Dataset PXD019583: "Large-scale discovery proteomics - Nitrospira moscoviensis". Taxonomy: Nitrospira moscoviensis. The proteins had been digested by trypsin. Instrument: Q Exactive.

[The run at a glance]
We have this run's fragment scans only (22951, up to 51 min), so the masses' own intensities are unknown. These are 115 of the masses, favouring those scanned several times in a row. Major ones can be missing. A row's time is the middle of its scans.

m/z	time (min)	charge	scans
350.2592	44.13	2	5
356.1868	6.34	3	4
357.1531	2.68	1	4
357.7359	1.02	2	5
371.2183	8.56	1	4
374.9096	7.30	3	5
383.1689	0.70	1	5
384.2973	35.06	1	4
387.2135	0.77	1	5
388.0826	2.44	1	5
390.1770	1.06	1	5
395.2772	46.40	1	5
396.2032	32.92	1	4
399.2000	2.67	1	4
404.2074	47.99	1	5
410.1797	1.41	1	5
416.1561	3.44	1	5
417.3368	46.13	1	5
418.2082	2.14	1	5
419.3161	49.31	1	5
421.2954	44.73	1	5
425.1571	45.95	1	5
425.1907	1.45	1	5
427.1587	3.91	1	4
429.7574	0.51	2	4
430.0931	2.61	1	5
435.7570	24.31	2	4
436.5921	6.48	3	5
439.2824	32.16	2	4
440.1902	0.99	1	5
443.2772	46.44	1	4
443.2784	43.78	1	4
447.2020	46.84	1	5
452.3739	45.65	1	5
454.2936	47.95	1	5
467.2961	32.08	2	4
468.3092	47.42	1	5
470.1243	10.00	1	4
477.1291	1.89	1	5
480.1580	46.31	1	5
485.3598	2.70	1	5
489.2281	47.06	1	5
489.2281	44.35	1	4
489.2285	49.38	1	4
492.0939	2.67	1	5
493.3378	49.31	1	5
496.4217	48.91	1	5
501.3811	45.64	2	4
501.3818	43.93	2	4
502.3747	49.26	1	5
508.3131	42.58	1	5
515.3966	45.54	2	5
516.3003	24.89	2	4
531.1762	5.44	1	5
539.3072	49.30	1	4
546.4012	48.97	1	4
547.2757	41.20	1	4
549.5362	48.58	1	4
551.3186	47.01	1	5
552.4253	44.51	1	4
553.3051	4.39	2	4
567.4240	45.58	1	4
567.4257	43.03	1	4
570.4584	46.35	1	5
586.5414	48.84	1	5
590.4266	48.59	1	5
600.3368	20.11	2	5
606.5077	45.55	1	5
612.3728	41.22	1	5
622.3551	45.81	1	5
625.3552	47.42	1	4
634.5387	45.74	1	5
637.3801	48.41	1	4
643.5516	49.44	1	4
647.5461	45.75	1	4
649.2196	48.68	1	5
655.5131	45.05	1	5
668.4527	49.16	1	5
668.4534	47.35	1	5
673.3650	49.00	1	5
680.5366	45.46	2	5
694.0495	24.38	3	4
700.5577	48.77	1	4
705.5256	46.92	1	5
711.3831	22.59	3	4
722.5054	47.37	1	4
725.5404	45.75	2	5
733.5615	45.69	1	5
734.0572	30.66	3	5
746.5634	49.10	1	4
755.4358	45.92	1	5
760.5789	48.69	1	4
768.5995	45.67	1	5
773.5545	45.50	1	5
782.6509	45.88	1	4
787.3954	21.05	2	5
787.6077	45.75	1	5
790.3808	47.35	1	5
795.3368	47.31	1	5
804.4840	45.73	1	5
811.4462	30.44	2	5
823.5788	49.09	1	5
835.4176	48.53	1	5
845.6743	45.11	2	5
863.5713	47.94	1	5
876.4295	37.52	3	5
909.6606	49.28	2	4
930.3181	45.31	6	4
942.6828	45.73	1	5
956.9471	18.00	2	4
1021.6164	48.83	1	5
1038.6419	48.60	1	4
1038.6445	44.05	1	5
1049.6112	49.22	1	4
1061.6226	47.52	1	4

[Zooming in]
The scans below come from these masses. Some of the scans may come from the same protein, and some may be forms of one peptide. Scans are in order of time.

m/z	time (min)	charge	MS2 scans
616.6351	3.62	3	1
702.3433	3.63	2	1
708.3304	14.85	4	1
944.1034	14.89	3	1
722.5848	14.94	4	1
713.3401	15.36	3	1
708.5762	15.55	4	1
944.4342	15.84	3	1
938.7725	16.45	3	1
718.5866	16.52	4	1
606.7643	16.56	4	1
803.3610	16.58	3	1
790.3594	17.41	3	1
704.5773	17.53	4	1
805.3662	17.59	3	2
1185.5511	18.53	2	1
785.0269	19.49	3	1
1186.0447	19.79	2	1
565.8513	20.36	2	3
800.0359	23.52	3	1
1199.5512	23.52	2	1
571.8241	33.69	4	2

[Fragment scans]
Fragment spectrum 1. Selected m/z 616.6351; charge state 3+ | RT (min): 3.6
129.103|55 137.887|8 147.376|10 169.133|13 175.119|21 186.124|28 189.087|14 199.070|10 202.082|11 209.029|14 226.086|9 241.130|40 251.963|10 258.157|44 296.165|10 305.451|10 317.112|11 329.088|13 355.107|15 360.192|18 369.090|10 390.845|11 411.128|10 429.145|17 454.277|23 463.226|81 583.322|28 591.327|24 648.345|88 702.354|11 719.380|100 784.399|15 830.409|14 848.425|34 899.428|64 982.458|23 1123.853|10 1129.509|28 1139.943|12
Annotated peaks:
mz,ion
175.119,y1 +R
463.226,y4 +SSN
591.327,y5 +K
296.165,y5++
648.345,y6 +G
719.380,y7 +A
360.192,y7++
848.425,y8 +E
258.157,b2 +TR
454.277,b4 +PV
583.322,b5 +E
784.399,b7 +SN
899.428,b8 +D
1129.509,b10 +TE
702.354,y7-NH3
830.409,y8-H2O
241.130,b2-NH3
982.458,b9-H2O
186.124,internal GK
202.082,internal SN
317.112,internal SND
Candidates, best first:
* TRPVESNDTEAGKSSNR - confident, 99%
From: OmpA-like domain-containing protein (NITMOv2_2507, A0A0K2GD97)

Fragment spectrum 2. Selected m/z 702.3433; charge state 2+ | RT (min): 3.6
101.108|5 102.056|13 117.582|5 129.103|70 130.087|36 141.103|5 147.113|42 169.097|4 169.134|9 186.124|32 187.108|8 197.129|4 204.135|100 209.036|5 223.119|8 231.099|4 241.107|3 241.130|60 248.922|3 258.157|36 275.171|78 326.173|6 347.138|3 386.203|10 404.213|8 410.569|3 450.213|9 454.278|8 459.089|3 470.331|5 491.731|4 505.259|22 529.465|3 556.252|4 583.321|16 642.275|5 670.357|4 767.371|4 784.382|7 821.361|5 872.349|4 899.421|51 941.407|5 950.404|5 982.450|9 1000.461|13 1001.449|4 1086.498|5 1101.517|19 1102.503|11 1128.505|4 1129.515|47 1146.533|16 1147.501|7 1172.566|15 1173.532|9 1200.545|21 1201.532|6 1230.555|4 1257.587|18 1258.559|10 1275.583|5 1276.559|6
Relative to scan 1, this peptide measures about 444.21 Da lighter. Recurring here: that scan's b2, b4, b5, b7, b8 and b10. Moved by the same mass: that scan's y5 to 147.113 (y1 here), y6 to 204.135 (y2 here), y7 to 275.171 (y3 here), y8 to 404.213 (y4 here).
Annotated peaks:
mz,ion
147.113,y1 +K
204.135,y2 +G
275.171,y3 +A
404.213,y4 +E
505.259,y5 +T
821.361,y8 +SND
950.404,y9 +E
1146.533,y11 +PV
258.157,b2 +TR
454.278,b4 +PV
583.321,b5 +E
670.357,b6 +S
784.382,b7 +N
899.421,b8 +D
450.213,b8++
1000.461,b9 +T
1129.515,b10 +E
1200.545,b11 +A
1257.587,b12 +G
129.103,y1-H2O
130.087,y1-NH3
186.124,y2-H2O
187.108,y2-NH3
386.203,y4-H2O
1128.505,y11-H2O
241.130,b2-NH3
767.371,b7-NH3
982.450,b9-H2O
491.731,b9-H2O++
556.252,b10-H2O++
1101.517,a10
169.134,internal PV-CO
197.129,internal PV
231.099,internal TE
326.173,internal PVE
642.275,internal PVESND
101.108,Imm-K
102.056,Imm-E
Candidates, best first:
* TRPVESNDTEAGK - confident, 99%
From: OmpA-like domain-containing protein (NITMOv2_2507, A0A0K2GD97)

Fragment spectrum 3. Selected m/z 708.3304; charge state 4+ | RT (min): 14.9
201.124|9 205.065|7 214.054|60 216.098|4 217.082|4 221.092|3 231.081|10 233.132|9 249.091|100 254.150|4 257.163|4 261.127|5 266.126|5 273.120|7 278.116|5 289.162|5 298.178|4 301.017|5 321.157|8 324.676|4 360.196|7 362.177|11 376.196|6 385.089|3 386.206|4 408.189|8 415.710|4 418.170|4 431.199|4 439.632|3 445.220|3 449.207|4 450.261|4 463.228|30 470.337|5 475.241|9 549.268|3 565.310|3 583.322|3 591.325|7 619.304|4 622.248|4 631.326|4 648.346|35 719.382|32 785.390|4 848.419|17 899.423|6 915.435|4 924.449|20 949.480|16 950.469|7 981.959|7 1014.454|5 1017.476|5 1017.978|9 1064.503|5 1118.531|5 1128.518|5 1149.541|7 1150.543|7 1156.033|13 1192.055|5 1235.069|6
Against scan 1, the neutral mass is about 982.41 Da heavier. The peaks in common include scan 1's y4, y5, y6, y7, y7++ and y8.
Annotated peaks:
mz,ion
289.162,y2 +NR
376.196,y3 +S
463.228,y4 +S
591.325,y5 +K
648.346,y6 +G
324.676,y6++
719.382,y7 +A
360.196,y7++
848.419,y8 +E
949.480,y9 +T
475.241,y9++
1064.503,y10 +D
924.449,y17++
981.959,y18++ +D
1017.476,y19++ +A
1156.033,y22++ +GGY
1235.069,y24++ +SA
249.091,b2 +TM[+15.9949]
362.177,b3 +I
449.207,b4 +S
445.220,y4-H2O
631.326,y6-NH3
415.710,y8-H2O++
915.435,y17-H2O++
1118.531,y21-H2O++
231.081,b2-H2O
298.178,b3-CH4SO
431.199,b4-H2O
221.092,a2
201.124,internal IS
216.098,internal SAG
217.082,internal DT
233.132,internal M[+15.9949]I-CO
257.163,internal AGK
261.127,internal M[+15.9949]I
273.120,internal SAGG
278.116,internal GGY
386.206,internal EAGK
1017.978,y19++ M+1
Candidates, best first:
* TM[+15.9949]ISAGGYADTRPVESNDTEAGKSSNR - confident, 99%
From: OmpA-like domain-containing protein (NITMOv2_2507, A0A0K2GD97)

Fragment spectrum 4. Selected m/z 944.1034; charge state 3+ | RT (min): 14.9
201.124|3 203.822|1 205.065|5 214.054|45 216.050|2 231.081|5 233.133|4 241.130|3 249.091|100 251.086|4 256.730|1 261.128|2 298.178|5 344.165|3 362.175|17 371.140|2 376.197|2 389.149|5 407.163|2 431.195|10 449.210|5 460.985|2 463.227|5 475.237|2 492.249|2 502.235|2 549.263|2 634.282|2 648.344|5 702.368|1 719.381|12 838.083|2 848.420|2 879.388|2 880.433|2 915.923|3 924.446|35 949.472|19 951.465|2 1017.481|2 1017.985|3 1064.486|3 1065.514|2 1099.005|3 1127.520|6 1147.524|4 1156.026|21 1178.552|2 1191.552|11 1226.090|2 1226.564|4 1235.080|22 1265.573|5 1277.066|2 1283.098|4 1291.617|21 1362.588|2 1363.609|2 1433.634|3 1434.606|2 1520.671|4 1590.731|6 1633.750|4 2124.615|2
The same neutral mass as scan 3, at another charge and at about the same time. Recurring here: scan 3's y8, y9, y9++, y10, y17++, y19++, y22++ and y24++.
Annotated peaks:
mz,ion
376.197,y3 +SNR
463.227,y4 +S
648.344,y6 +GK
719.381,y7 +A
848.420,y8 +E
949.472,y9 +T
475.237,y9++
1064.486,y10 +D
1178.552,y11 +N
1265.573,y12 +S
1590.731,y15 +PVE
924.446,y17++ +TR
1017.481,y19++ +AD
1099.005,y20++ +Y
1127.520,y21++ +G
1156.026,y22++ +G
1191.552,y23++ +A
1235.080,y24++ +S
1291.617,y25++ +I
249.091,b2 +TM[+15.9949]
362.175,b3 +I
449.210,b4 +S
634.282,b7 +AGG
915.923,y17-NH3++
1147.524,y22-NH3++
1226.564,y24-NH3++
1283.098,y25-NH3++
231.081,b2-H2O
298.178,b3-CH4SO
344.165,b3-H2O
431.195,b4-H2O
502.235,b5-H2O
201.124,internal IS
233.133,internal M[+15.9949]I-CO
261.128,internal M[+15.9949]I
1017.985,y19++ M+1
Candidates, best first:
* TM[+15.9949]ISAGGYADTRPVESNDTEAGKSSNR - confident, 99%
From: OmpA-like domain-containing protein (NITMOv2_2507, A0A0K2GD97)

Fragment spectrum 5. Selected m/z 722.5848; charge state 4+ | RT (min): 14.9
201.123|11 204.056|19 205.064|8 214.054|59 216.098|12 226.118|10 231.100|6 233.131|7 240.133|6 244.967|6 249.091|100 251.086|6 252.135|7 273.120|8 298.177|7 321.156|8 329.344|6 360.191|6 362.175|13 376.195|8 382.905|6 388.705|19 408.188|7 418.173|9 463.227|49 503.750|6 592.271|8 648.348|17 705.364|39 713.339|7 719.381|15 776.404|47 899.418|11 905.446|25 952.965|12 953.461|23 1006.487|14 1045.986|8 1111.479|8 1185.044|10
Annotated peaks:
mz,ion
376.195,y3 +SNR
463.227,y4 +S
648.348,y5 +K[+57.0215]
705.364,y6 +G
776.404,y7 +A
388.705,y7++
905.446,y8 +E
1006.487,y9 +T
503.750,y9++
952.965,y17++
1045.986,y19++ +AD
249.091,b2 +TM[+15.9949]
362.175,b3 +I
298.177,b3-CH4SO
1111.479,b22-H2O++
201.123,internal IS
216.098,internal SAG
231.100,internal TE
273.120,internal SAGG
360.191,internal K[+57.0215]SS
953.461,y17++ M+1
Candidates, best first:
* TM[+15.9949]ISAGGYADTRPVESNDTEAGK[+57.0215]SSNR - tentative, 40%
From: OmpA-like domain-containing protein (NITMOv2_2507, A0A0K2GD97), if the peptide is right

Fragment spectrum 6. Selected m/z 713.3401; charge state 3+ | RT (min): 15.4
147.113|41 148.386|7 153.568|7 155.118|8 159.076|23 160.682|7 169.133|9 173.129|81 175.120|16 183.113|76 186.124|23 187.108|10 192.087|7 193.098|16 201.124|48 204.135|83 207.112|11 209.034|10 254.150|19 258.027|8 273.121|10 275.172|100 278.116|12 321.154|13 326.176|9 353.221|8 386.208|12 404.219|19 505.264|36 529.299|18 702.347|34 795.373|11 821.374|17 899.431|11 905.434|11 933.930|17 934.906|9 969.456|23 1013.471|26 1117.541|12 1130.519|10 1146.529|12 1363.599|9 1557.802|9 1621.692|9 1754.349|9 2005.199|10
Relative to scan 2, the neutral mass is about 734.33 Da heavier. Recurring here: scan 2's y1, y2, y3, y4, y5, y8 and y11.
Annotated peaks:
mz,ion
147.113,y1 +K
204.135,y2 +G
275.172,y3 +A
404.219,y4 +E
505.264,y5 +T
821.374,y8 +SND
1146.529,y11 +PVE
702.347,y13++ +TR
795.373,y15++ +AD
933.930,y18++ +GGY
969.456,y19++ +A
201.124,b2 +IS
386.208,b5 +AGG
186.124,y2-H2O
187.108,y2-NH3
183.113,b2-H2O
254.150,b3-H2O
173.129,a2
159.076,internal SA
273.121,internal SAGG
278.116,internal GGY
Candidates, best first:
* ISAGGYADTRPVESNDTEAGK - confident, 99%
From: OmpA-like domain-containing protein (NITMOv2_2507, A0A0K2GD97)

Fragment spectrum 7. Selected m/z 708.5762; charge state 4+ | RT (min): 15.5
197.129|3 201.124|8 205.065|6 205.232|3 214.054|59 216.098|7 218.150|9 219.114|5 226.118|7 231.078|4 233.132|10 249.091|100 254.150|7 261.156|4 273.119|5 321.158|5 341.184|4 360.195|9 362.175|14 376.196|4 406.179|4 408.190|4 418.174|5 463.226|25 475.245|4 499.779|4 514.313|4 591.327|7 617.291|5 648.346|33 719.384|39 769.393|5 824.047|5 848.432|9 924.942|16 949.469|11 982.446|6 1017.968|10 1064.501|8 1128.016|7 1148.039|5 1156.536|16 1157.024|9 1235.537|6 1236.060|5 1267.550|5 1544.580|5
Relative to scan 3, this peptide measures about 0.98 Da heavier. Shared peaks include that scan's y5, y6, y7, y7++, y8, y9, y9++ and y10. Shifted by that mass, divided by the ion's charge: scan 3's y17++ to 924.942, y18++ to 982.446, y19++ to 1017.968, y22++ to 1156.536, y24++ to 1235.537.
Annotated peaks:
mz,ion
376.196,y3 +SNR
463.226,y4 +S
591.327,y5 +K
648.346,y6 +G
719.384,y7 +A
360.195,y7++
848.432,y8 +E
949.469,y9 +T
475.245,y9++
1064.501,y10 +D
924.942,y17++
982.446,y18++ +D
1017.968,y19++ +A
1128.016,y21++ +GY
1156.536,y22++ +G
1235.537,y24++ +SA
824.047,y24+++
249.091,b2 +TM[+15.9949]
362.175,b3 +I
231.078,b2-H2O
197.129,internal PV
201.124,internal IS
216.098,internal SAG
273.119,internal SAGG
Candidates, best first:
* TM[+15.9949]ISAGGYADTRPVESN[+0.9840]DTEAGKSSNR - fairly confident, 90%
From: OmpA-like domain-containing protein (NITMOv2_2507, A0A0K2GD97)

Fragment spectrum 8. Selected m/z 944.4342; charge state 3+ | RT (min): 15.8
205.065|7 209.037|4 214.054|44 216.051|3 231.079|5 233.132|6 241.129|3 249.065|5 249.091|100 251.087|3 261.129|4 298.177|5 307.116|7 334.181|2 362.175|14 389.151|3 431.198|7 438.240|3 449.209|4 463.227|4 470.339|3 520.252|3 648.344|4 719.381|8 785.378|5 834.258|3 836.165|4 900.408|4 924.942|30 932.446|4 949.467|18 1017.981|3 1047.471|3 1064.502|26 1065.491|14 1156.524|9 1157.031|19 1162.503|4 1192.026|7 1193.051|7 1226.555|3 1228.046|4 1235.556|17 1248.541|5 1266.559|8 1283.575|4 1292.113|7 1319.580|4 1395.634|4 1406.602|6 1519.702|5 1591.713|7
Same neutral mass as scan 7, in a different charge state and at about the same time. Shared peaks include that scan's y6, y7, y9, y10, y17++, y19++, y22++ and y24++.
Annotated peaks:
mz,ion
463.227,y4
648.344,y6 +GK
719.381,y7 +A
949.467,y9 +TE
1064.502,y10 +D
1266.559,y12 +SN[+0.9840]
1591.713,y15 +PVE
924.942,y17++ +TR
1017.981,y19++ +AD
1156.524,y22++ +GGY
1235.556,y24++ +SA
1292.113,y25++ +I
249.091,b2 +TM[+15.9949]
362.175,b3 +I
449.209,b4 +S
520.252,b5 +A
932.446,y9-NH3
1047.471,y10-NH3
1162.503,y11-NH3
1248.541,y12-H2O
1226.555,y24-H2O++
1283.575,y25-NH3++
231.079,b2-H2O
298.177,b3-CH4SO
431.198,b4-H2O
334.181,a3
233.132,internal M[+15.9949]I-CO
261.129,internal M[+15.9949]I
1157.031,y22++ M+1
Candidates, best first:
* TM[+15.9949]ISAGGYADTRPVESN[+0.9840]DTEAGKSSNR - confident, 98%
From: OmpA-like domain-containing protein (NITMOv2_2507, A0A0K2GD97)

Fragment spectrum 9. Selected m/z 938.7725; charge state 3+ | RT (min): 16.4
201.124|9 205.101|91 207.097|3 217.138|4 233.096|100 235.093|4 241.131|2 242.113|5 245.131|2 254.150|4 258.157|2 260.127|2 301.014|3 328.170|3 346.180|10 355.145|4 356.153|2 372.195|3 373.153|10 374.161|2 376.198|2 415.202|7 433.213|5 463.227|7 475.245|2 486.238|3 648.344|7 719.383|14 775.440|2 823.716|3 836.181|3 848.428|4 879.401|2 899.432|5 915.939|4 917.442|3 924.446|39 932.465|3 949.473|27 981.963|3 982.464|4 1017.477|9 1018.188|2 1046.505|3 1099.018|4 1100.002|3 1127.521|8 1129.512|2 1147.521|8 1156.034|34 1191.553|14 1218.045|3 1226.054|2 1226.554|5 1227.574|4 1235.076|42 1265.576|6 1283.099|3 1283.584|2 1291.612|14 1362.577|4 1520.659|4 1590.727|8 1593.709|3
Relative to scan 4, the neutral mass is about 15.99 Da lighter. Shared peaks include scan 4's y17++, y19++, y20++, y21++, y22++, y23++, y24++ and y25++. Shifted by that mass: that scan's b2 to 233.096, b3 to 346.180, b4 to 433.213.
Annotated peaks:
mz,ion
376.198,y3 +SNR
463.227,y4 +S
648.344,y6 +GK
719.383,y7 +A
848.428,y8 +E
949.473,y9 +T
475.245,y9++
1265.576,y12 +SND
1590.727,y15 +PVE
924.446,y17++ +TR
981.963,y18++ +D
1017.477,y19++ +A
1099.018,y20++ +Y
1127.521,y21++ +G
1156.034,y22++ +G
1191.553,y23++ +A
1235.076,y24++ +S
823.716,y24+++
1291.612,y25++ +I
233.096,b2 +TM
346.180,b3 +I
433.213,b4 +S
915.939,y17-NH3++
1147.521,y22-NH3++
1226.054,y24-H2O++
1226.554,y24-NH3++
1283.099,y25-NH3++
328.170,b3-H2O
415.202,b4-H2O
486.238,b5-H2O
205.101,a2
201.124,internal IS
217.138,internal MI-CO
245.131,internal MI
258.157,internal TR
982.464,y18++ M+1
Candidates, best first:
* TMISAGGYADTRPVESNDTEAGKSSNR - confident, 99%
From: OmpA-like domain-containing protein (NITMOv2_2507, A0A0K2GD97)

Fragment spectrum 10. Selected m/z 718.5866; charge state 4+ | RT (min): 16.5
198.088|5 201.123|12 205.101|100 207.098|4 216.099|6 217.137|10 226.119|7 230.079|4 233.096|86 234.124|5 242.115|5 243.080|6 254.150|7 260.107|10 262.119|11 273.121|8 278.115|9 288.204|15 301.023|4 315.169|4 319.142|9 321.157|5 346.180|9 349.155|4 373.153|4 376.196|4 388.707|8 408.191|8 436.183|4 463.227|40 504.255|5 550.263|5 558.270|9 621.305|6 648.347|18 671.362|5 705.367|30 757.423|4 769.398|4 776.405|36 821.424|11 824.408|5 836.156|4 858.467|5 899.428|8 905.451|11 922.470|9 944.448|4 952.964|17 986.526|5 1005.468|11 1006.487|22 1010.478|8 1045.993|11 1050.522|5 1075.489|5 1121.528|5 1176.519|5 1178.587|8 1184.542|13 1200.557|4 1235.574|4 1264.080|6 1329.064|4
Compared with scan 9, the neutral mass is about 57.02 Da heavier. The peaks in common include scan 9's b2, b3, y3 and y4. Shifted by that mass, divided by the ion's charge: that scan's y6 to 705.367, y7 to 776.405, y8 to 905.451, y9 to 1006.487, y17++ to 952.964.
Annotated peaks:
mz,ion
376.196,y3 +SNR
463.227,y4 +S
648.347,y5 +K[+57.0215]
705.367,y6 +G
776.405,y7 +A
388.707,y7++
905.451,y8 +E
1006.487,y9 +T
1121.528,y10 +D
1235.574,y11 +N
952.964,y17++
1010.478,y18++ +D
1045.993,y19++ +A
1184.542,y22++ +GGY
233.096,b2 +TM
346.180,b3 +I
504.255,b5 +SA
944.448,y17-NH3++
1075.489,b21-NH3++
205.101,a2
198.088,internal SAG-H2O
201.123,internal IS
216.099,internal SAG
230.079,internal ND
273.121,internal SAGG
278.115,internal GGY
349.155,internal AGGY
Candidates, best first:
* TMISAGGYADTRPVESNDTEAGK[+57.0215]SSNR - fairly confident, 90%
From: OmpA-like domain-containing protein (NITMOv2_2507, A0A0K2GD97)

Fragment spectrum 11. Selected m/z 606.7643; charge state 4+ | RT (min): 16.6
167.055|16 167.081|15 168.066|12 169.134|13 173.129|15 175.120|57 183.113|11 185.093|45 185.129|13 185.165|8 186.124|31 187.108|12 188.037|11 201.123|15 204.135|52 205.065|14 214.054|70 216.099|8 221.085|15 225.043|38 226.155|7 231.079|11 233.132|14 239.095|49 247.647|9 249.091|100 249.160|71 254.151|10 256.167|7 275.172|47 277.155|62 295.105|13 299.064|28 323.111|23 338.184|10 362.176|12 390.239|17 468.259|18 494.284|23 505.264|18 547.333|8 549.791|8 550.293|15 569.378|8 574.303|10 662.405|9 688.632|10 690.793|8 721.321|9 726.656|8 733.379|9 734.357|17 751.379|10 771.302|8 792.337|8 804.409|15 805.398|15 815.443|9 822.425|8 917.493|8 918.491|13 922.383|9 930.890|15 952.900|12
Annotated peaks:
mz,ion
204.135,y2 +GK
275.172,y3 +A
505.264,y5 +TE
721.321,y13++
952.900,y18++
249.091,b2 +TM[+15.9949]
362.176,b3 +I
186.124,y2-H2O
187.108,y2-NH3
185.093,b2-CH4SO
231.079,b2-H2O
216.099,internal SAG
Candidates, best first:
* TM[+15.9949]ISAGGYADTRPVESNDTEAGK with a calcium ion in place of two protons (+37.947 Da); the site is not settled - tentative, 40%
From: OmpA-like domain-containing protein (NITMOv2_2507, A0A0K2GD97), if the peptide is right

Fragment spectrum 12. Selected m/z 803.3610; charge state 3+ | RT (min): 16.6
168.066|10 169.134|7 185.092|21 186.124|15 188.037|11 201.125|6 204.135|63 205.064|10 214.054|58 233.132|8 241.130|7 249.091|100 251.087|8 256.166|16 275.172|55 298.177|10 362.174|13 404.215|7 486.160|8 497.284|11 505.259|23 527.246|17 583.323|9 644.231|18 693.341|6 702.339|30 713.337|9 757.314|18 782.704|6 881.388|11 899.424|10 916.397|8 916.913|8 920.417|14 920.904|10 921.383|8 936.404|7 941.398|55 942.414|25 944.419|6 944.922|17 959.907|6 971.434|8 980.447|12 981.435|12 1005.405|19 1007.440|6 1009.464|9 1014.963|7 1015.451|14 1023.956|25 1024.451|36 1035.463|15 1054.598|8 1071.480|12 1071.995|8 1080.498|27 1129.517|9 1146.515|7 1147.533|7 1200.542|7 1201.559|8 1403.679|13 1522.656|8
Relative to scan 4, this peptide measures about 422.23 Da lighter. The peaks in common include that scan's b2 and b3. Shifted by that mass, divided by the ion's charge: that scan's y21++ to 916.397 (y17++ here), y22++ to 944.922 (y18++ here), y23++ to 980.447 (y19++ here), y24++ to 1023.956 (y20++ here), y25++ to 1080.498 (y21++ here).
Annotated peaks:
mz,ion
204.135,y2 +GK
275.172,y3 +A
404.215,y4 +E
505.259,y5 +T
1146.515,y11
1403.679,y13 +TR
702.339,y13++
916.397,y17++
944.922,y18++ +G
980.447,y19++ +A
1023.956,y20++ +S
1080.498,y21++ +I
249.091,b2 +TM[+15.9949]
362.174,b3 +I
1005.405,b10
186.124,y2-H2O
1129.517,y11-NH3
693.341,y13-H2O++
1522.656,y14-H2O
936.404,y18-NH3++
971.434,y19-H2O++
1014.963,y20-H2O++
1015.451,y20-NH3++
1071.480,y21-H2O++
1071.995,y21-NH3++
185.092,b2-CH4SO
298.177,b3-CH4SO
941.398,b10-CH4SO
201.125,internal IS
527.246,internal PVESN
1024.451,y20++ M+1
Candidates, best first:
* TM[+15.9949]ISAGGYADTRPVESNDTEAGK with a sodium ion in place of a proton (+21.982 Da); the site is not settled - fairly confident, 90%
From: OmpA-like domain-containing protein (NITMOv2_2507, A0A0K2GD97)

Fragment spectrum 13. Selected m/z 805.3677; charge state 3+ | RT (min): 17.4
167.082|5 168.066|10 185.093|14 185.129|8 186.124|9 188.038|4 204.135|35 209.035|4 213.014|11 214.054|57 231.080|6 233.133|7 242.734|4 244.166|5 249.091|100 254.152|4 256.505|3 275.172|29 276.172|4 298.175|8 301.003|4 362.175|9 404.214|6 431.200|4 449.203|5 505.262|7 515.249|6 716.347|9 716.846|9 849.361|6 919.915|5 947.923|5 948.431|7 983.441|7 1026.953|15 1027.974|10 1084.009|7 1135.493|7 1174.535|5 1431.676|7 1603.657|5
Against scan 12, the neutral mass is about 6.02 Da heavier. Shared peaks include that scan's b2, b3, y2, y3, y4 and y5. Shifted by that mass, divided by the ion's charge: that scan's y18++ to 947.923, y19++ to 983.441, y20++ to 1026.953.
Annotated peaks:
mz,ion
204.135,y2 +GK
275.172,y3 +A
404.214,y4 +E
505.262,y5 +T
849.361,y8 +S[+27.9949]ND
1174.535,y11 +PVE
1431.676,y13 +TR
716.347,y13++
947.923,y18++
983.441,y19++ +A
1026.953,y20++ +S
249.091,b2 +TM[+15.9949]
362.175,b3 +I
449.203,b4 +S
186.124,y2-H2O
185.093,b2-CH4SO
231.080,b2-H2O
298.175,b3-CH4SO
431.200,b4-H2O
716.846,y13++ M+1
948.431,y18++ M+1
Candidates, best first:
* TM[+15.9949]ISAGGYADTRPVES[+27.9949]NDTEAGK - leaning, 80%
* TM[+15.9949]ISAGGYADTRPVESNDT[+27.9949]EAGK - doubtful, 5%
The doubt is over which residue is modified.
From: OmpA-like domain-containing protein (NITMOv2_2507, A0A0K2GD97)

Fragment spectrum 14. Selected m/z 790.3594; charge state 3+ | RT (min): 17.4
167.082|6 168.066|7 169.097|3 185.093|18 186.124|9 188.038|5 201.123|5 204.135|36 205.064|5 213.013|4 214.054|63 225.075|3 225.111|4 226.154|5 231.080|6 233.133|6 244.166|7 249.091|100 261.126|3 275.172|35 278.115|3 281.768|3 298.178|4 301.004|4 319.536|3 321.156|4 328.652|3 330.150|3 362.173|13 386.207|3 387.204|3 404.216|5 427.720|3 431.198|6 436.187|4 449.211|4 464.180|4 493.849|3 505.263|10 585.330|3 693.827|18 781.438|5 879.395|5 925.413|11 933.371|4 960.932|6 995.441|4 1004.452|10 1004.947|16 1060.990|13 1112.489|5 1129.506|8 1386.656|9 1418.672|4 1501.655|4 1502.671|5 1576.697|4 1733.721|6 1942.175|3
Relative to scan 12, this peptide measures about 39.00 Da lighter. Recurring here: scan 12's b2, b3, y2, y3, y4 and y5. Shifted by that mass, divided by the ion's charge: that scan's y18++ to 925.413, y19++ to 960.932, y20++ to 1004.452, y21++ to 1060.990.
Annotated peaks:
mz,ion
204.135,y2 +GK
275.172,y3 +A
404.216,y4 +E
505.263,y5 +T
933.371,y9
1129.506,y11 +PV
1386.656,y13 +TR
693.827,y13++
1501.655,y14 +D
925.413,y18++
960.932,y19++ +A
1004.452,y20++ +S
1060.990,y21++ +I
249.091,b2 +TM[+15.9949]
362.173,b3 +I
449.211,b4 +S
186.124,y2-H2O
386.207,y4-H2O
1112.489,y11-NH3
995.441,y20-H2O++
185.093,b2-CH4SO
231.080,b2-H2O
298.178,b3-CH4SO
431.198,b4-H2O
1418.672,b14-H2O
201.123,internal IS
233.133,internal M[+15.9949]I-CO
261.126,internal M[+15.9949]I
278.115,internal GGY
1004.947,y20++ M+1
1502.671,y14 M+1
Candidates, best first:
* TM[+15.9949]ISAGGYADTRPVESN[-17.0265]DTEAGK - leaning, 70%
From: OmpA-like domain-containing protein (NITMOv2_2507, A0A0K2GD97), if the peptide is right

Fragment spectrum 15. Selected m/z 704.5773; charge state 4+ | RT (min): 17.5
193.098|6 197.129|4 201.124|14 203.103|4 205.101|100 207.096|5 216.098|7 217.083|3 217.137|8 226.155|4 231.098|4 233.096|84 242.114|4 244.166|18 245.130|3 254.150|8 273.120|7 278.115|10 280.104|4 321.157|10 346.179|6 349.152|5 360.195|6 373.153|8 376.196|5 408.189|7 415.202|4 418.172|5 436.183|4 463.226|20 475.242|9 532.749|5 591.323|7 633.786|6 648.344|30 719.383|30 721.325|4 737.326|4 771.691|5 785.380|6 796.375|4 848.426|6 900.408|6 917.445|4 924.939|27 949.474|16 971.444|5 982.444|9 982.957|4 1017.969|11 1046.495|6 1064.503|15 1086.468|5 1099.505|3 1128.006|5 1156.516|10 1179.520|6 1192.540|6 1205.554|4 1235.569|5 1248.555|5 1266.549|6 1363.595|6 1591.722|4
Against scan 9, the neutral mass is about 0.98 Da heavier. The peaks in common include that scan's b3, y3, y4, y6, y7, y8, y9 and y9++. Shifted by that mass, divided by the ion's charge: that scan's y12 to 1266.549, y15 to 1591.722, y17++ to 924.939, y18++ to 982.444, y19++ to 1017.969.
Annotated peaks:
mz,ion
376.196,y3 +SNR
463.226,y4 +S
591.323,y5 +K
648.344,y6 +G
719.383,y7 +A
360.195,y7++
848.426,y8 +E
949.474,y9 +T
475.242,y9++
1064.503,y10 +D
532.749,y10++
1179.520,y11 +N[+0.9840]
1266.549,y12 +S
633.786,y12++
1591.722,y15 +PVE
796.375,y15++
924.939,y17++ +TR
982.444,y18++ +D
1017.969,y19++ +A
1099.505,y20++ +Y
1128.006,y21++ +G
1156.516,y22++ +G
1235.569,y24++ +SA
233.096,b2 +TM
346.179,b3 +I
1046.495,y10-H2O
1248.555,y12-H2O
415.202,b4-H2O
205.101,a2
197.129,internal PV
201.124,internal IS
203.103,internal TE-CO
216.098,internal SAG
217.083,internal DT
231.098,internal TE
273.120,internal SAGG
278.115,internal GGY
349.152,internal AGGY
Candidates, best first:
* TMISAGGYADTRPVESN[+0.9840]DTEAGKSSNR - confident, 99%
From: OmpA-like domain-containing protein (NITMOv2_2507, A0A0K2GD97)

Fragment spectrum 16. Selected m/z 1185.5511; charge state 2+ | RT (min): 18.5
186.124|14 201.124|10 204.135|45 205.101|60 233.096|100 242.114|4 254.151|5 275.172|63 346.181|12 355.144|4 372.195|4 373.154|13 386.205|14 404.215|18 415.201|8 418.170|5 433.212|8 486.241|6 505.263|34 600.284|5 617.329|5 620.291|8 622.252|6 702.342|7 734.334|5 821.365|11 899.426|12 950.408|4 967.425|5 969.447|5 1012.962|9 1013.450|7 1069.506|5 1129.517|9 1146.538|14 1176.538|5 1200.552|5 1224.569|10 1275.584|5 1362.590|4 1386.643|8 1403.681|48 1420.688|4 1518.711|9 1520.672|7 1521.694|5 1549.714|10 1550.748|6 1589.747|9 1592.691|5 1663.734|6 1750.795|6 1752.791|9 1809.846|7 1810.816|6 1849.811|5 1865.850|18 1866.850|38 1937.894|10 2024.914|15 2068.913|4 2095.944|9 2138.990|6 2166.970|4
Relative to scan 6, the neutral mass is about 232.09 Da heavier. The peaks in common include that scan's y2, y3, y4, y5, y8, y11, y13++ and y19++. Moved by the same mass: that scan's b2 to 433.212 (b4 here).
Annotated peaks:
mz,ion
204.135,y2 +GK
275.172,y3 +A
404.215,y4 +E
505.263,y5 +T
620.291,y6 +D
734.334,y7 +N
821.365,y8 +S
950.408,y9 +E
1146.538,y11 +PV
1403.681,y13 +TR
702.342,y13++
1518.711,y14 +D
1589.747,y15 +A
1752.791,y16 +Y
1809.846,y17 +G
1866.850,y18 +G
1937.894,y19 +A
969.447,y19++
2024.914,y20 +S
1012.962,y20++
1069.506,y21++ +I
233.096,b2 +TM
346.181,b3 +I
433.212,b4 +S
967.425,b10
1224.569,b12 +TR
1420.688,b14 +PV
1750.795,b17 +ESN
1865.850,b18 +D
2095.944,b20 +TE
2166.970,b21 +A
186.124,y2-H2O
386.205,y4-H2O
1386.643,y13-NH3
1849.811,y18-NH3
415.201,b4-H2O
486.241,b5-H2O
600.284,b7-H2O
205.101,a2
1176.538,parent-H2O++
201.124,internal IS
Candidates, best first:
* TMISAGGYADTRPVESNDTEAGK - confident, 99%
From: OmpA-like domain-containing protein (NITMOv2_2507, A0A0K2GD97)

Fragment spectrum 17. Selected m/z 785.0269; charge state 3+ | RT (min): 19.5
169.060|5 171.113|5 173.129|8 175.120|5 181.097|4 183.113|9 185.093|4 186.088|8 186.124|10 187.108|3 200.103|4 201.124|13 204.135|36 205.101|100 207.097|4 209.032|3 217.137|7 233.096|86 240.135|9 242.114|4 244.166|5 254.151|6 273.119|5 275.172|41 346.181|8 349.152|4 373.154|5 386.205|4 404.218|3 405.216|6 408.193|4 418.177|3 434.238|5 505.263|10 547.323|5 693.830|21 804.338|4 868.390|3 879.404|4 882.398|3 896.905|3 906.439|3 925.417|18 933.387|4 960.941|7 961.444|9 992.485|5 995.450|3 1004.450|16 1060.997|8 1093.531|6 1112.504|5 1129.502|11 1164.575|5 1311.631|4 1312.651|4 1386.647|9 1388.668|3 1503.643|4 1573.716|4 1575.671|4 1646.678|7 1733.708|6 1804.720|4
Relative to scan 16, the neutral mass is about 17.03 Da lighter. The peaks in common include that scan's b2, b3, y2, y3, y4 and y5. Shifted by that mass, divided by the ion's charge: that scan's y8 to 804.338, y9 to 933.387, y11 to 1129.502, y13 to 1386.647, y13++ to 693.830.
Annotated peaks:
mz,ion
204.135,y2 +GK
275.172,y3 +A
404.218,y4 +E
505.263,y5 +T
804.338,y8 +SN[-17.0265]D
933.387,y9 +E
1129.502,y11 +PV
1386.647,y13 +TR
693.830,y13++
868.390,y16++ +YAD
896.905,y17++ +G
925.417,y18++ +G
960.941,y19++ +A
1004.450,y20++ +S
1060.997,y21++ +I
233.096,b2 +TM
346.181,b3 +I
186.124,y2-H2O
187.108,y2-NH3
386.205,y4-H2O
995.450,y20-H2O++
205.101,a2
173.129,internal IS-CO
183.113,internal IS-H2O
186.088,internal AGG
201.124,internal IS
273.119,internal SAGG
349.152,internal AGGY
961.444,y19++ M+1
Candidates, best first:
* TMISAGGYADTRPVESN[-17.0265]DTEAGK - leaning, 70%
From: OmpA-like domain-containing protein (NITMOv2_2507, A0A0K2GD97), if the peptide is right

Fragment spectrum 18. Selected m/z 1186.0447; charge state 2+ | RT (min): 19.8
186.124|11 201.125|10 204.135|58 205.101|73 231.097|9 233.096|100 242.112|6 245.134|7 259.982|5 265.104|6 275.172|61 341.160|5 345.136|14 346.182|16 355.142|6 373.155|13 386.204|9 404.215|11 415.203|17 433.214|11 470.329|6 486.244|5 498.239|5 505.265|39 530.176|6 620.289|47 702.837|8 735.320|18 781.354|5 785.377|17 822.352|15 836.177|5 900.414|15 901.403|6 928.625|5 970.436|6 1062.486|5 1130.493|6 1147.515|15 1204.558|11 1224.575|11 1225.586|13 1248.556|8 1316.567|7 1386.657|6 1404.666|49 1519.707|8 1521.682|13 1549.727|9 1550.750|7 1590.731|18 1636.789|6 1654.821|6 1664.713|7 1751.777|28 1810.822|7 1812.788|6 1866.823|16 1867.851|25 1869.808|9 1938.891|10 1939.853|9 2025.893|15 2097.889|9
Compared with scan 16, the neutral mass is about 0.99 Da heavier. Shared peaks include scan 16's b3, b4, b12, y2, y3, y4, y5 and y6. Moved by the same mass: scan 16's b17 to 1751.777, b18 to 1866.823, y7 to 735.320, y8 to 822.352, y11 to 1147.515.
Annotated peaks:
mz,ion
204.135,y2 +GK
275.172,y3 +A
404.215,y4 +E
505.265,y5 +T
620.289,y6 +D
735.320,y7 +N[+0.9840]
822.352,y8 +S
1147.515,y11 +PVE
1404.666,y13 +TR
702.837,y13++
1519.707,y14 +D
1590.731,y15 +A
1810.822,y17 +GY
1867.851,y18 +G
1938.891,y19 +A
2025.893,y20 +S
233.096,b2 +TM
346.182,b3 +I
433.214,b4 +S
781.354,b8
1224.575,b12
1549.727,b15 +PVE
1636.789,b16 +S
1751.777,b17 +N[+0.9840]
1866.823,b18 +D
186.124,y2-H2O
386.204,y4-H2O
1130.493,y11-NH3
1386.657,y13-H2O
415.203,b4-H2O
486.244,b5-H2O
205.101,a2
201.125,internal IS
231.097,internal TE
245.134,internal MI
1225.586,b12 M+1
Candidates, best first:
* TMISAGGYADTRPVESN[+0.9840]DTEAGK - confident, 99%
From: OmpA-like domain-containing protein (NITMOv2_2507, A0A0K2GD97)

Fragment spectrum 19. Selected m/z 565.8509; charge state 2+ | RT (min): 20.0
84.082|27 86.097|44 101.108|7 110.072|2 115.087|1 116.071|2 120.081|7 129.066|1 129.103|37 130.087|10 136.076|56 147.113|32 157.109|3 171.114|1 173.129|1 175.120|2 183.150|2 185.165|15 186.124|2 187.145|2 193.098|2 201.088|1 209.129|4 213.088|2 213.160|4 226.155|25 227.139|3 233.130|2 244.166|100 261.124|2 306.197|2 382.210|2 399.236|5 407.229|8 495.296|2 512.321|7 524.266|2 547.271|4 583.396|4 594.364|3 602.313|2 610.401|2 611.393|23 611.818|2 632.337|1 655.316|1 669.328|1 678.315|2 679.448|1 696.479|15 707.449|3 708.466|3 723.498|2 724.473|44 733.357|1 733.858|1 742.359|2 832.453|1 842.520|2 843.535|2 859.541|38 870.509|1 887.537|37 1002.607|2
Annotated peaks:
mz,ion
147.113,y1 +K
244.166,y2 +P
407.229,y3 +Y
399.236,b3 +RIE
512.321,b4 +I
611.393,b5 +V
306.197,b5++
724.473,b6 +L
887.537,b7 +Y
129.103,y1-H2O
130.087,y1-NH3
226.155,y2-H2O
227.139,y2-NH3
382.210,b3-NH3
495.296,b4-NH3
594.364,b5-NH3
707.449,b6-NH3
870.509,b7-NH3
583.396,a5
696.479,a6
859.541,a7
185.165,internal IV-CO
213.160,internal IV
233.130,internal YP-CO
261.124,internal YP
84.082,Imm-K-NH3
86.097,Imm-L/I
101.108,Imm-K
136.076,Imm-Y
Candidates, best first:
* RIEIVLYPK - confident, 99%
From: OmpA-like domain-containing protein (NITMOv2_2507, A0A0K2GD97)

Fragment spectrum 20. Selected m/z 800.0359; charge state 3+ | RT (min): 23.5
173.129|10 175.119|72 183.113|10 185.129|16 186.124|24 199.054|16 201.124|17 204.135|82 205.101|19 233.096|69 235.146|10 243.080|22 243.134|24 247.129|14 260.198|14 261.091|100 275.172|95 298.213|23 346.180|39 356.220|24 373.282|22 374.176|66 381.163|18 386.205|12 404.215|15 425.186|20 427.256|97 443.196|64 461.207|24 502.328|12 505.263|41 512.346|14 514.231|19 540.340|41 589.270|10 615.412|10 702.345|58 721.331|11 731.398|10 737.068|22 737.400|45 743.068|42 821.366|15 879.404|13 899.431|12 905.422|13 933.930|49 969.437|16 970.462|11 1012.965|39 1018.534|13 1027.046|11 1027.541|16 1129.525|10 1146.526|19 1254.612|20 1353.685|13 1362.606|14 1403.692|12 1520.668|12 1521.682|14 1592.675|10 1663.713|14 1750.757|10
Relative to scan 16, the neutral mass is about 28.00 Da heavier. Recurring here: that scan's y3, y4, y5, y8, y11, y13, y13++ and y20++. Moved by the same mass: scan 16's b2 to 261.091, b3 to 374.176, b4 to 461.207.
Annotated peaks:
mz,ion
204.135,y2 +GK
275.172,y3 +A
404.215,y4 +E
505.263,y5 +T
821.366,y8 +SND
1146.526,y11 +PVE
1403.692,y13 +TR
702.345,y13++
905.422,y17++
933.930,y18++ +G
1012.965,y20++ +SA
261.091,b2 +[+27.9949]-TM
374.176,b3 +I
461.207,b4 +S
589.270,b6 +AG
186.124,y2-H2O
386.205,y4-H2O
243.080,b2-H2O
443.196,b4-H2O
514.231,b5-H2O
233.096,a2
346.180,a3
173.129,internal IS-CO
183.113,internal IS-H2O
201.124,internal IS
Candidates, best first:
* [+27.9949]-TMISAGGYADTRPVESNDTEAGK - fairly confident, 90%
From: OmpA-like domain-containing protein (NITMOv2_2507, A0A0K2GD97)

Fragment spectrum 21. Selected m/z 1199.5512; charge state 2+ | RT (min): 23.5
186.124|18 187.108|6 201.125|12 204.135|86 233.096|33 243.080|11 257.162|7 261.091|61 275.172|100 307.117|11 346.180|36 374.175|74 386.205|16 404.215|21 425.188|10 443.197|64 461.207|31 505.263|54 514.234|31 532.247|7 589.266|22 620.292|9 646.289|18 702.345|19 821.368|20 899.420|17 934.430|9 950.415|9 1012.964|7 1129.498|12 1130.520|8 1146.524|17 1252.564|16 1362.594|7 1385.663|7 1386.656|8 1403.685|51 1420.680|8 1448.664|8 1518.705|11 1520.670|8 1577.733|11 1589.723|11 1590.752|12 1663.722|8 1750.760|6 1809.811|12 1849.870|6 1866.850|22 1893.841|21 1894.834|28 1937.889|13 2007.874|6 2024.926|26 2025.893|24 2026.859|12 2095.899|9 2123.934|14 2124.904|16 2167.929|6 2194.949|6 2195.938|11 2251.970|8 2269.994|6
Same neutral mass as scan 20, at another charge and at about the same time. Shared peaks include scan 20's y3, y4, y5, y8, y11, y13, y13++ and y20++.
Annotated peaks:
mz,ion
204.135,y2 +GK
275.172,y3 +A
404.215,y4 +E
505.263,y5 +T
620.292,y6 +D
821.368,y8 +SN
950.415,y9 +E
1146.524,y11 +PV
1403.685,y13 +TR
702.345,y13++
1518.705,y14 +D
1809.811,y17 +GYA
1866.850,y18 +G
1937.889,y19 +A
2024.926,y20 +S
1012.964,y20++
261.091,b2 +[+27.9949]-TM
374.175,b3 +I
461.207,b4 +S
532.247,b5 +A
589.266,b6 +G
646.289,b7 +G
1252.564,b12
1577.733,b15 +PVE
1893.841,b18 +SND
2123.934,b20 +TE
2194.949,b21 +A
2251.970,b22 +G
186.124,y2-H2O
187.108,y2-NH3
257.162,y3-H2O
386.205,y4-H2O
1129.498,y11-NH3
1385.663,y13-H2O
1386.656,y13-NH3
2007.874,y20-NH3
243.080,b2-H2O
443.197,b4-H2O
514.234,b5-H2O
233.096,a2
346.180,a3
201.125,internal IS
1894.834,b18 M+1
2195.938,b21 M+1
Candidates, best first:
* [+27.9949]-TMISAGGYADTRPVESNDTEAGK - fairly confident, 90%
From: OmpA-like domain-containing protein (NITMOv2_2507, A0A0K2GD97)

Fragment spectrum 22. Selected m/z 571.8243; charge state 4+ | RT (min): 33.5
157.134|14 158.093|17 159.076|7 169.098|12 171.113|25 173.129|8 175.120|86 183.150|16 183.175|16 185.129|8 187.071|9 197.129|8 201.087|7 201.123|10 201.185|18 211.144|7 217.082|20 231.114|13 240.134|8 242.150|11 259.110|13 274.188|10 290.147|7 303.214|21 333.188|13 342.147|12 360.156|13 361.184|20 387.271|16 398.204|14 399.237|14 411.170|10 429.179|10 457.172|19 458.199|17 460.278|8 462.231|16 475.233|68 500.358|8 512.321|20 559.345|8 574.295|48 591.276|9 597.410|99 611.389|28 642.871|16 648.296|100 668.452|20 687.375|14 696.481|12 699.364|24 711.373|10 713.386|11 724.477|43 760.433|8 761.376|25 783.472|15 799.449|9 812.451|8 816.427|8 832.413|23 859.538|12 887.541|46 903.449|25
Against scan 19, the neutral mass is about 1153.58 Da heavier. The peaks in common include scan 19's b3, b4, b5, b6 and b7.
Annotated peaks:
mz,ion
175.120,y1 +R
290.147,y2 +D
361.184,y3 +A
475.233,y4 +N
574.295,y5 +V
687.375,y6 +I
816.427,y7 +E
699.364,y12++
399.237,b3 +RIE
512.321,b4 +I
611.389,b5 +V
724.477,b6 +L
887.541,b7 +Y
642.871,b10++ +PK[+57.0215]D
799.449,b13++ +LAE
158.093,y1-NH3
458.199,y4-NH3
696.481,a6
859.538,a7
398.204,internal PK[+57.0215]D
711.373,internal PK[+57.0215]DLAE
Candidates, best first:
* RIEIVLYPK[+57.0215]DLAEIVNADR - tentative, 55%
* RIEIVLYPKD[+57.0215]LAEIVNADR - doubtful, 15%
The doubt is over which residue is modified.
From: OmpA-like domain-containing protein (NITMOv2_2507, A0A0K2GD97), if the peptide is right

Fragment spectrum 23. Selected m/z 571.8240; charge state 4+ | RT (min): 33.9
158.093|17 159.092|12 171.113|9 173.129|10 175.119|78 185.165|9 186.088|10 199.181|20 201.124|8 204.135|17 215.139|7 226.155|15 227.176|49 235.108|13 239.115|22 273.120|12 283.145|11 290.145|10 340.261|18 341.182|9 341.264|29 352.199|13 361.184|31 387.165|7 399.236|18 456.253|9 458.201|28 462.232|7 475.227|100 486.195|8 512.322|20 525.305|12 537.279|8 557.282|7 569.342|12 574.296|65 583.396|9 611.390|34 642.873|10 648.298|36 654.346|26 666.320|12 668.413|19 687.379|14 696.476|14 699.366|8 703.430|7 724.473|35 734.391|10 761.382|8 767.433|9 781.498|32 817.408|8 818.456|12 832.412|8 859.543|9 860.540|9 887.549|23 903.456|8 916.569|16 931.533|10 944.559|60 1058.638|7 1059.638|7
Annotated peaks:
mz,ion
175.119,y1 +R
290.145,y2 +D
361.184,y3 +A
475.227,y4 +N
574.296,y5 +V
687.379,y6 +I
456.253,b3 +[+57.0215]-RIE
569.342,b4 +I
668.413,b5 +V
781.498,b6 +L
944.559,b7 +Y
642.873,b10++ +PKD
158.093,y1-NH3
273.120,y2-NH3
458.201,y4-NH3
916.569,a7
186.088,internal NA
226.155,internal PK
341.182,internal PKD
525.305,internal PKDLA
654.346,internal PKDLAE
Candidates, best first:
* [+57.0215]-RIEIVLYPKDLAEIVNADR - tentative, 40%
* RIEIVLYPK[+57.0215]DLAEIVNADR - doubtful, 20%
* RIEIVLYPKD[+57.0215]LAEIVNADR - doubtful, 5%
The doubt is over which residue is modified.
From: OmpA-like domain-containing protein (NITMOv2_2507, A0A0K2GD97), if the peptide is right

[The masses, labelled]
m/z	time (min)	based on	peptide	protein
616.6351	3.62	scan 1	TRPVESNDTEAGKSSNR	OmpA-like domain-containing protein (A0A0K2GD97)
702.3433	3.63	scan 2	TRPVESNDTEAGK	OmpA-like domain-containing protein (A0A0K2GD97)
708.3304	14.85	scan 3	TM[+15.9949]ISAGGYADTRPVESNDTEAGKSSNR	OmpA-like domain-containing protein (A0A0K2GD97)
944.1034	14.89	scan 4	TM[+15.9949]ISAGGYADTRPVESNDTEAGKSSNR	OmpA-like domain-containing protein (A0A0K2GD97)
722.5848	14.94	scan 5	TM[+15.9949]ISAGGYADTRPVESNDTEAGK[+57.0215]SSNR (only a guess)	OmpA-like domain-containing protein (A0A0K2GD97), if the peptide is right
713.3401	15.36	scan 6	ISAGGYADTRPVESNDTEAGK	OmpA-like domain-containing protein (A0A0K2GD97)
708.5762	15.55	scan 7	TM[+15.9949]ISAGGYADTRPVESN[+0.9840]DTEAGKSSNR	OmpA-like domain-containing protein (A0A0K2GD97)
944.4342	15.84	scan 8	TM[+15.9949]ISAGGYADTRPVESN[+0.9840]DTEAGKSSNR	OmpA-like domain-containing protein (A0A0K2GD97)
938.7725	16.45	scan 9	TMISAGGYADTRPVESNDTEAGKSSNR	OmpA-like domain-containing protein (A0A0K2GD97)
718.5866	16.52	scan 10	TMISAGGYADTRPVESNDTEAGK[+57.0215]SSNR	OmpA-like domain-containing protein (A0A0K2GD97)
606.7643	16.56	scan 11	TM[+15.9949]ISAGGYADTRPVESNDTEAGK + a calcium ion in place of two protons (+37.947 Da) (site open) (only a guess)	OmpA-like domain-containing protein (A0A0K2GD97), if the peptide is right
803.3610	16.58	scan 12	TM[+15.9949]ISAGGYADTRPVESNDTEAGK, carrying a sodium ion in place of a proton (+21.982 Da) at an undetermined site	OmpA-like domain-containing protein (A0A0K2GD97)
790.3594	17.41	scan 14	TM[+15.9949]ISAGGYADTRPVESN[-17.0265]DTEAGK (uncertain)	OmpA-like domain-containing protein (A0A0K2GD97), if the peptide is right
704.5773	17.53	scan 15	TMISAGGYADTRPVESN[+0.9840]DTEAGKSSNR	OmpA-like domain-containing protein (A0A0K2GD97)
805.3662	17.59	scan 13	TM[+15.9949]ISAGGYADTRPVES[+27.9949]NDTEAGK (site uncertain)	OmpA-like domain-containing protein (A0A0K2GD97)
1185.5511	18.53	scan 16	TMISAGGYADTRPVESNDTEAGK	OmpA-like domain-containing protein (A0A0K2GD97)
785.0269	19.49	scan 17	TMISAGGYADTRPVESN[-17.0265]DTEAGK (uncertain)	OmpA-like domain-containing protein (A0A0K2GD97), if the peptide is right
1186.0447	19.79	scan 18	TMISAGGYADTRPVESN[+0.9840]DTEAGK	OmpA-like domain-containing protein (A0A0K2GD97)
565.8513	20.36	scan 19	RIEIVLYPK	OmpA-like domain-containing protein (A0A0K2GD97)
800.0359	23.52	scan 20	[+27.9949]-TMISAGGYADTRPVESNDTEAGK	OmpA-like domain-containing protein (A0A0K2GD97)
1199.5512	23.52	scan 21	[+27.9949]-TMISAGGYADTRPVESNDTEAGK	OmpA-like domain-containing protein (A0A0K2GD97)
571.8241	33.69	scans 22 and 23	RIEIVLYPK[+57.0215]DLAEIVNADR (uncertain)	OmpA-like domain-containing protein (A0A0K2GD97), if the peptide is right

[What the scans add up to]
- Scans 1, 2, 3, 4, 6, 7, 8, 9, 10, 12, 13, 15, 16, 18, 19, 20 and 21: 6 peptides of OmpA-like domain-containing protein (NITMOv2_2507, A0A0K2GD97). These scans cover residues 468-503 of its 513 residues. Scans 5, 11, 14, 17, 22 and 23 may belong here too.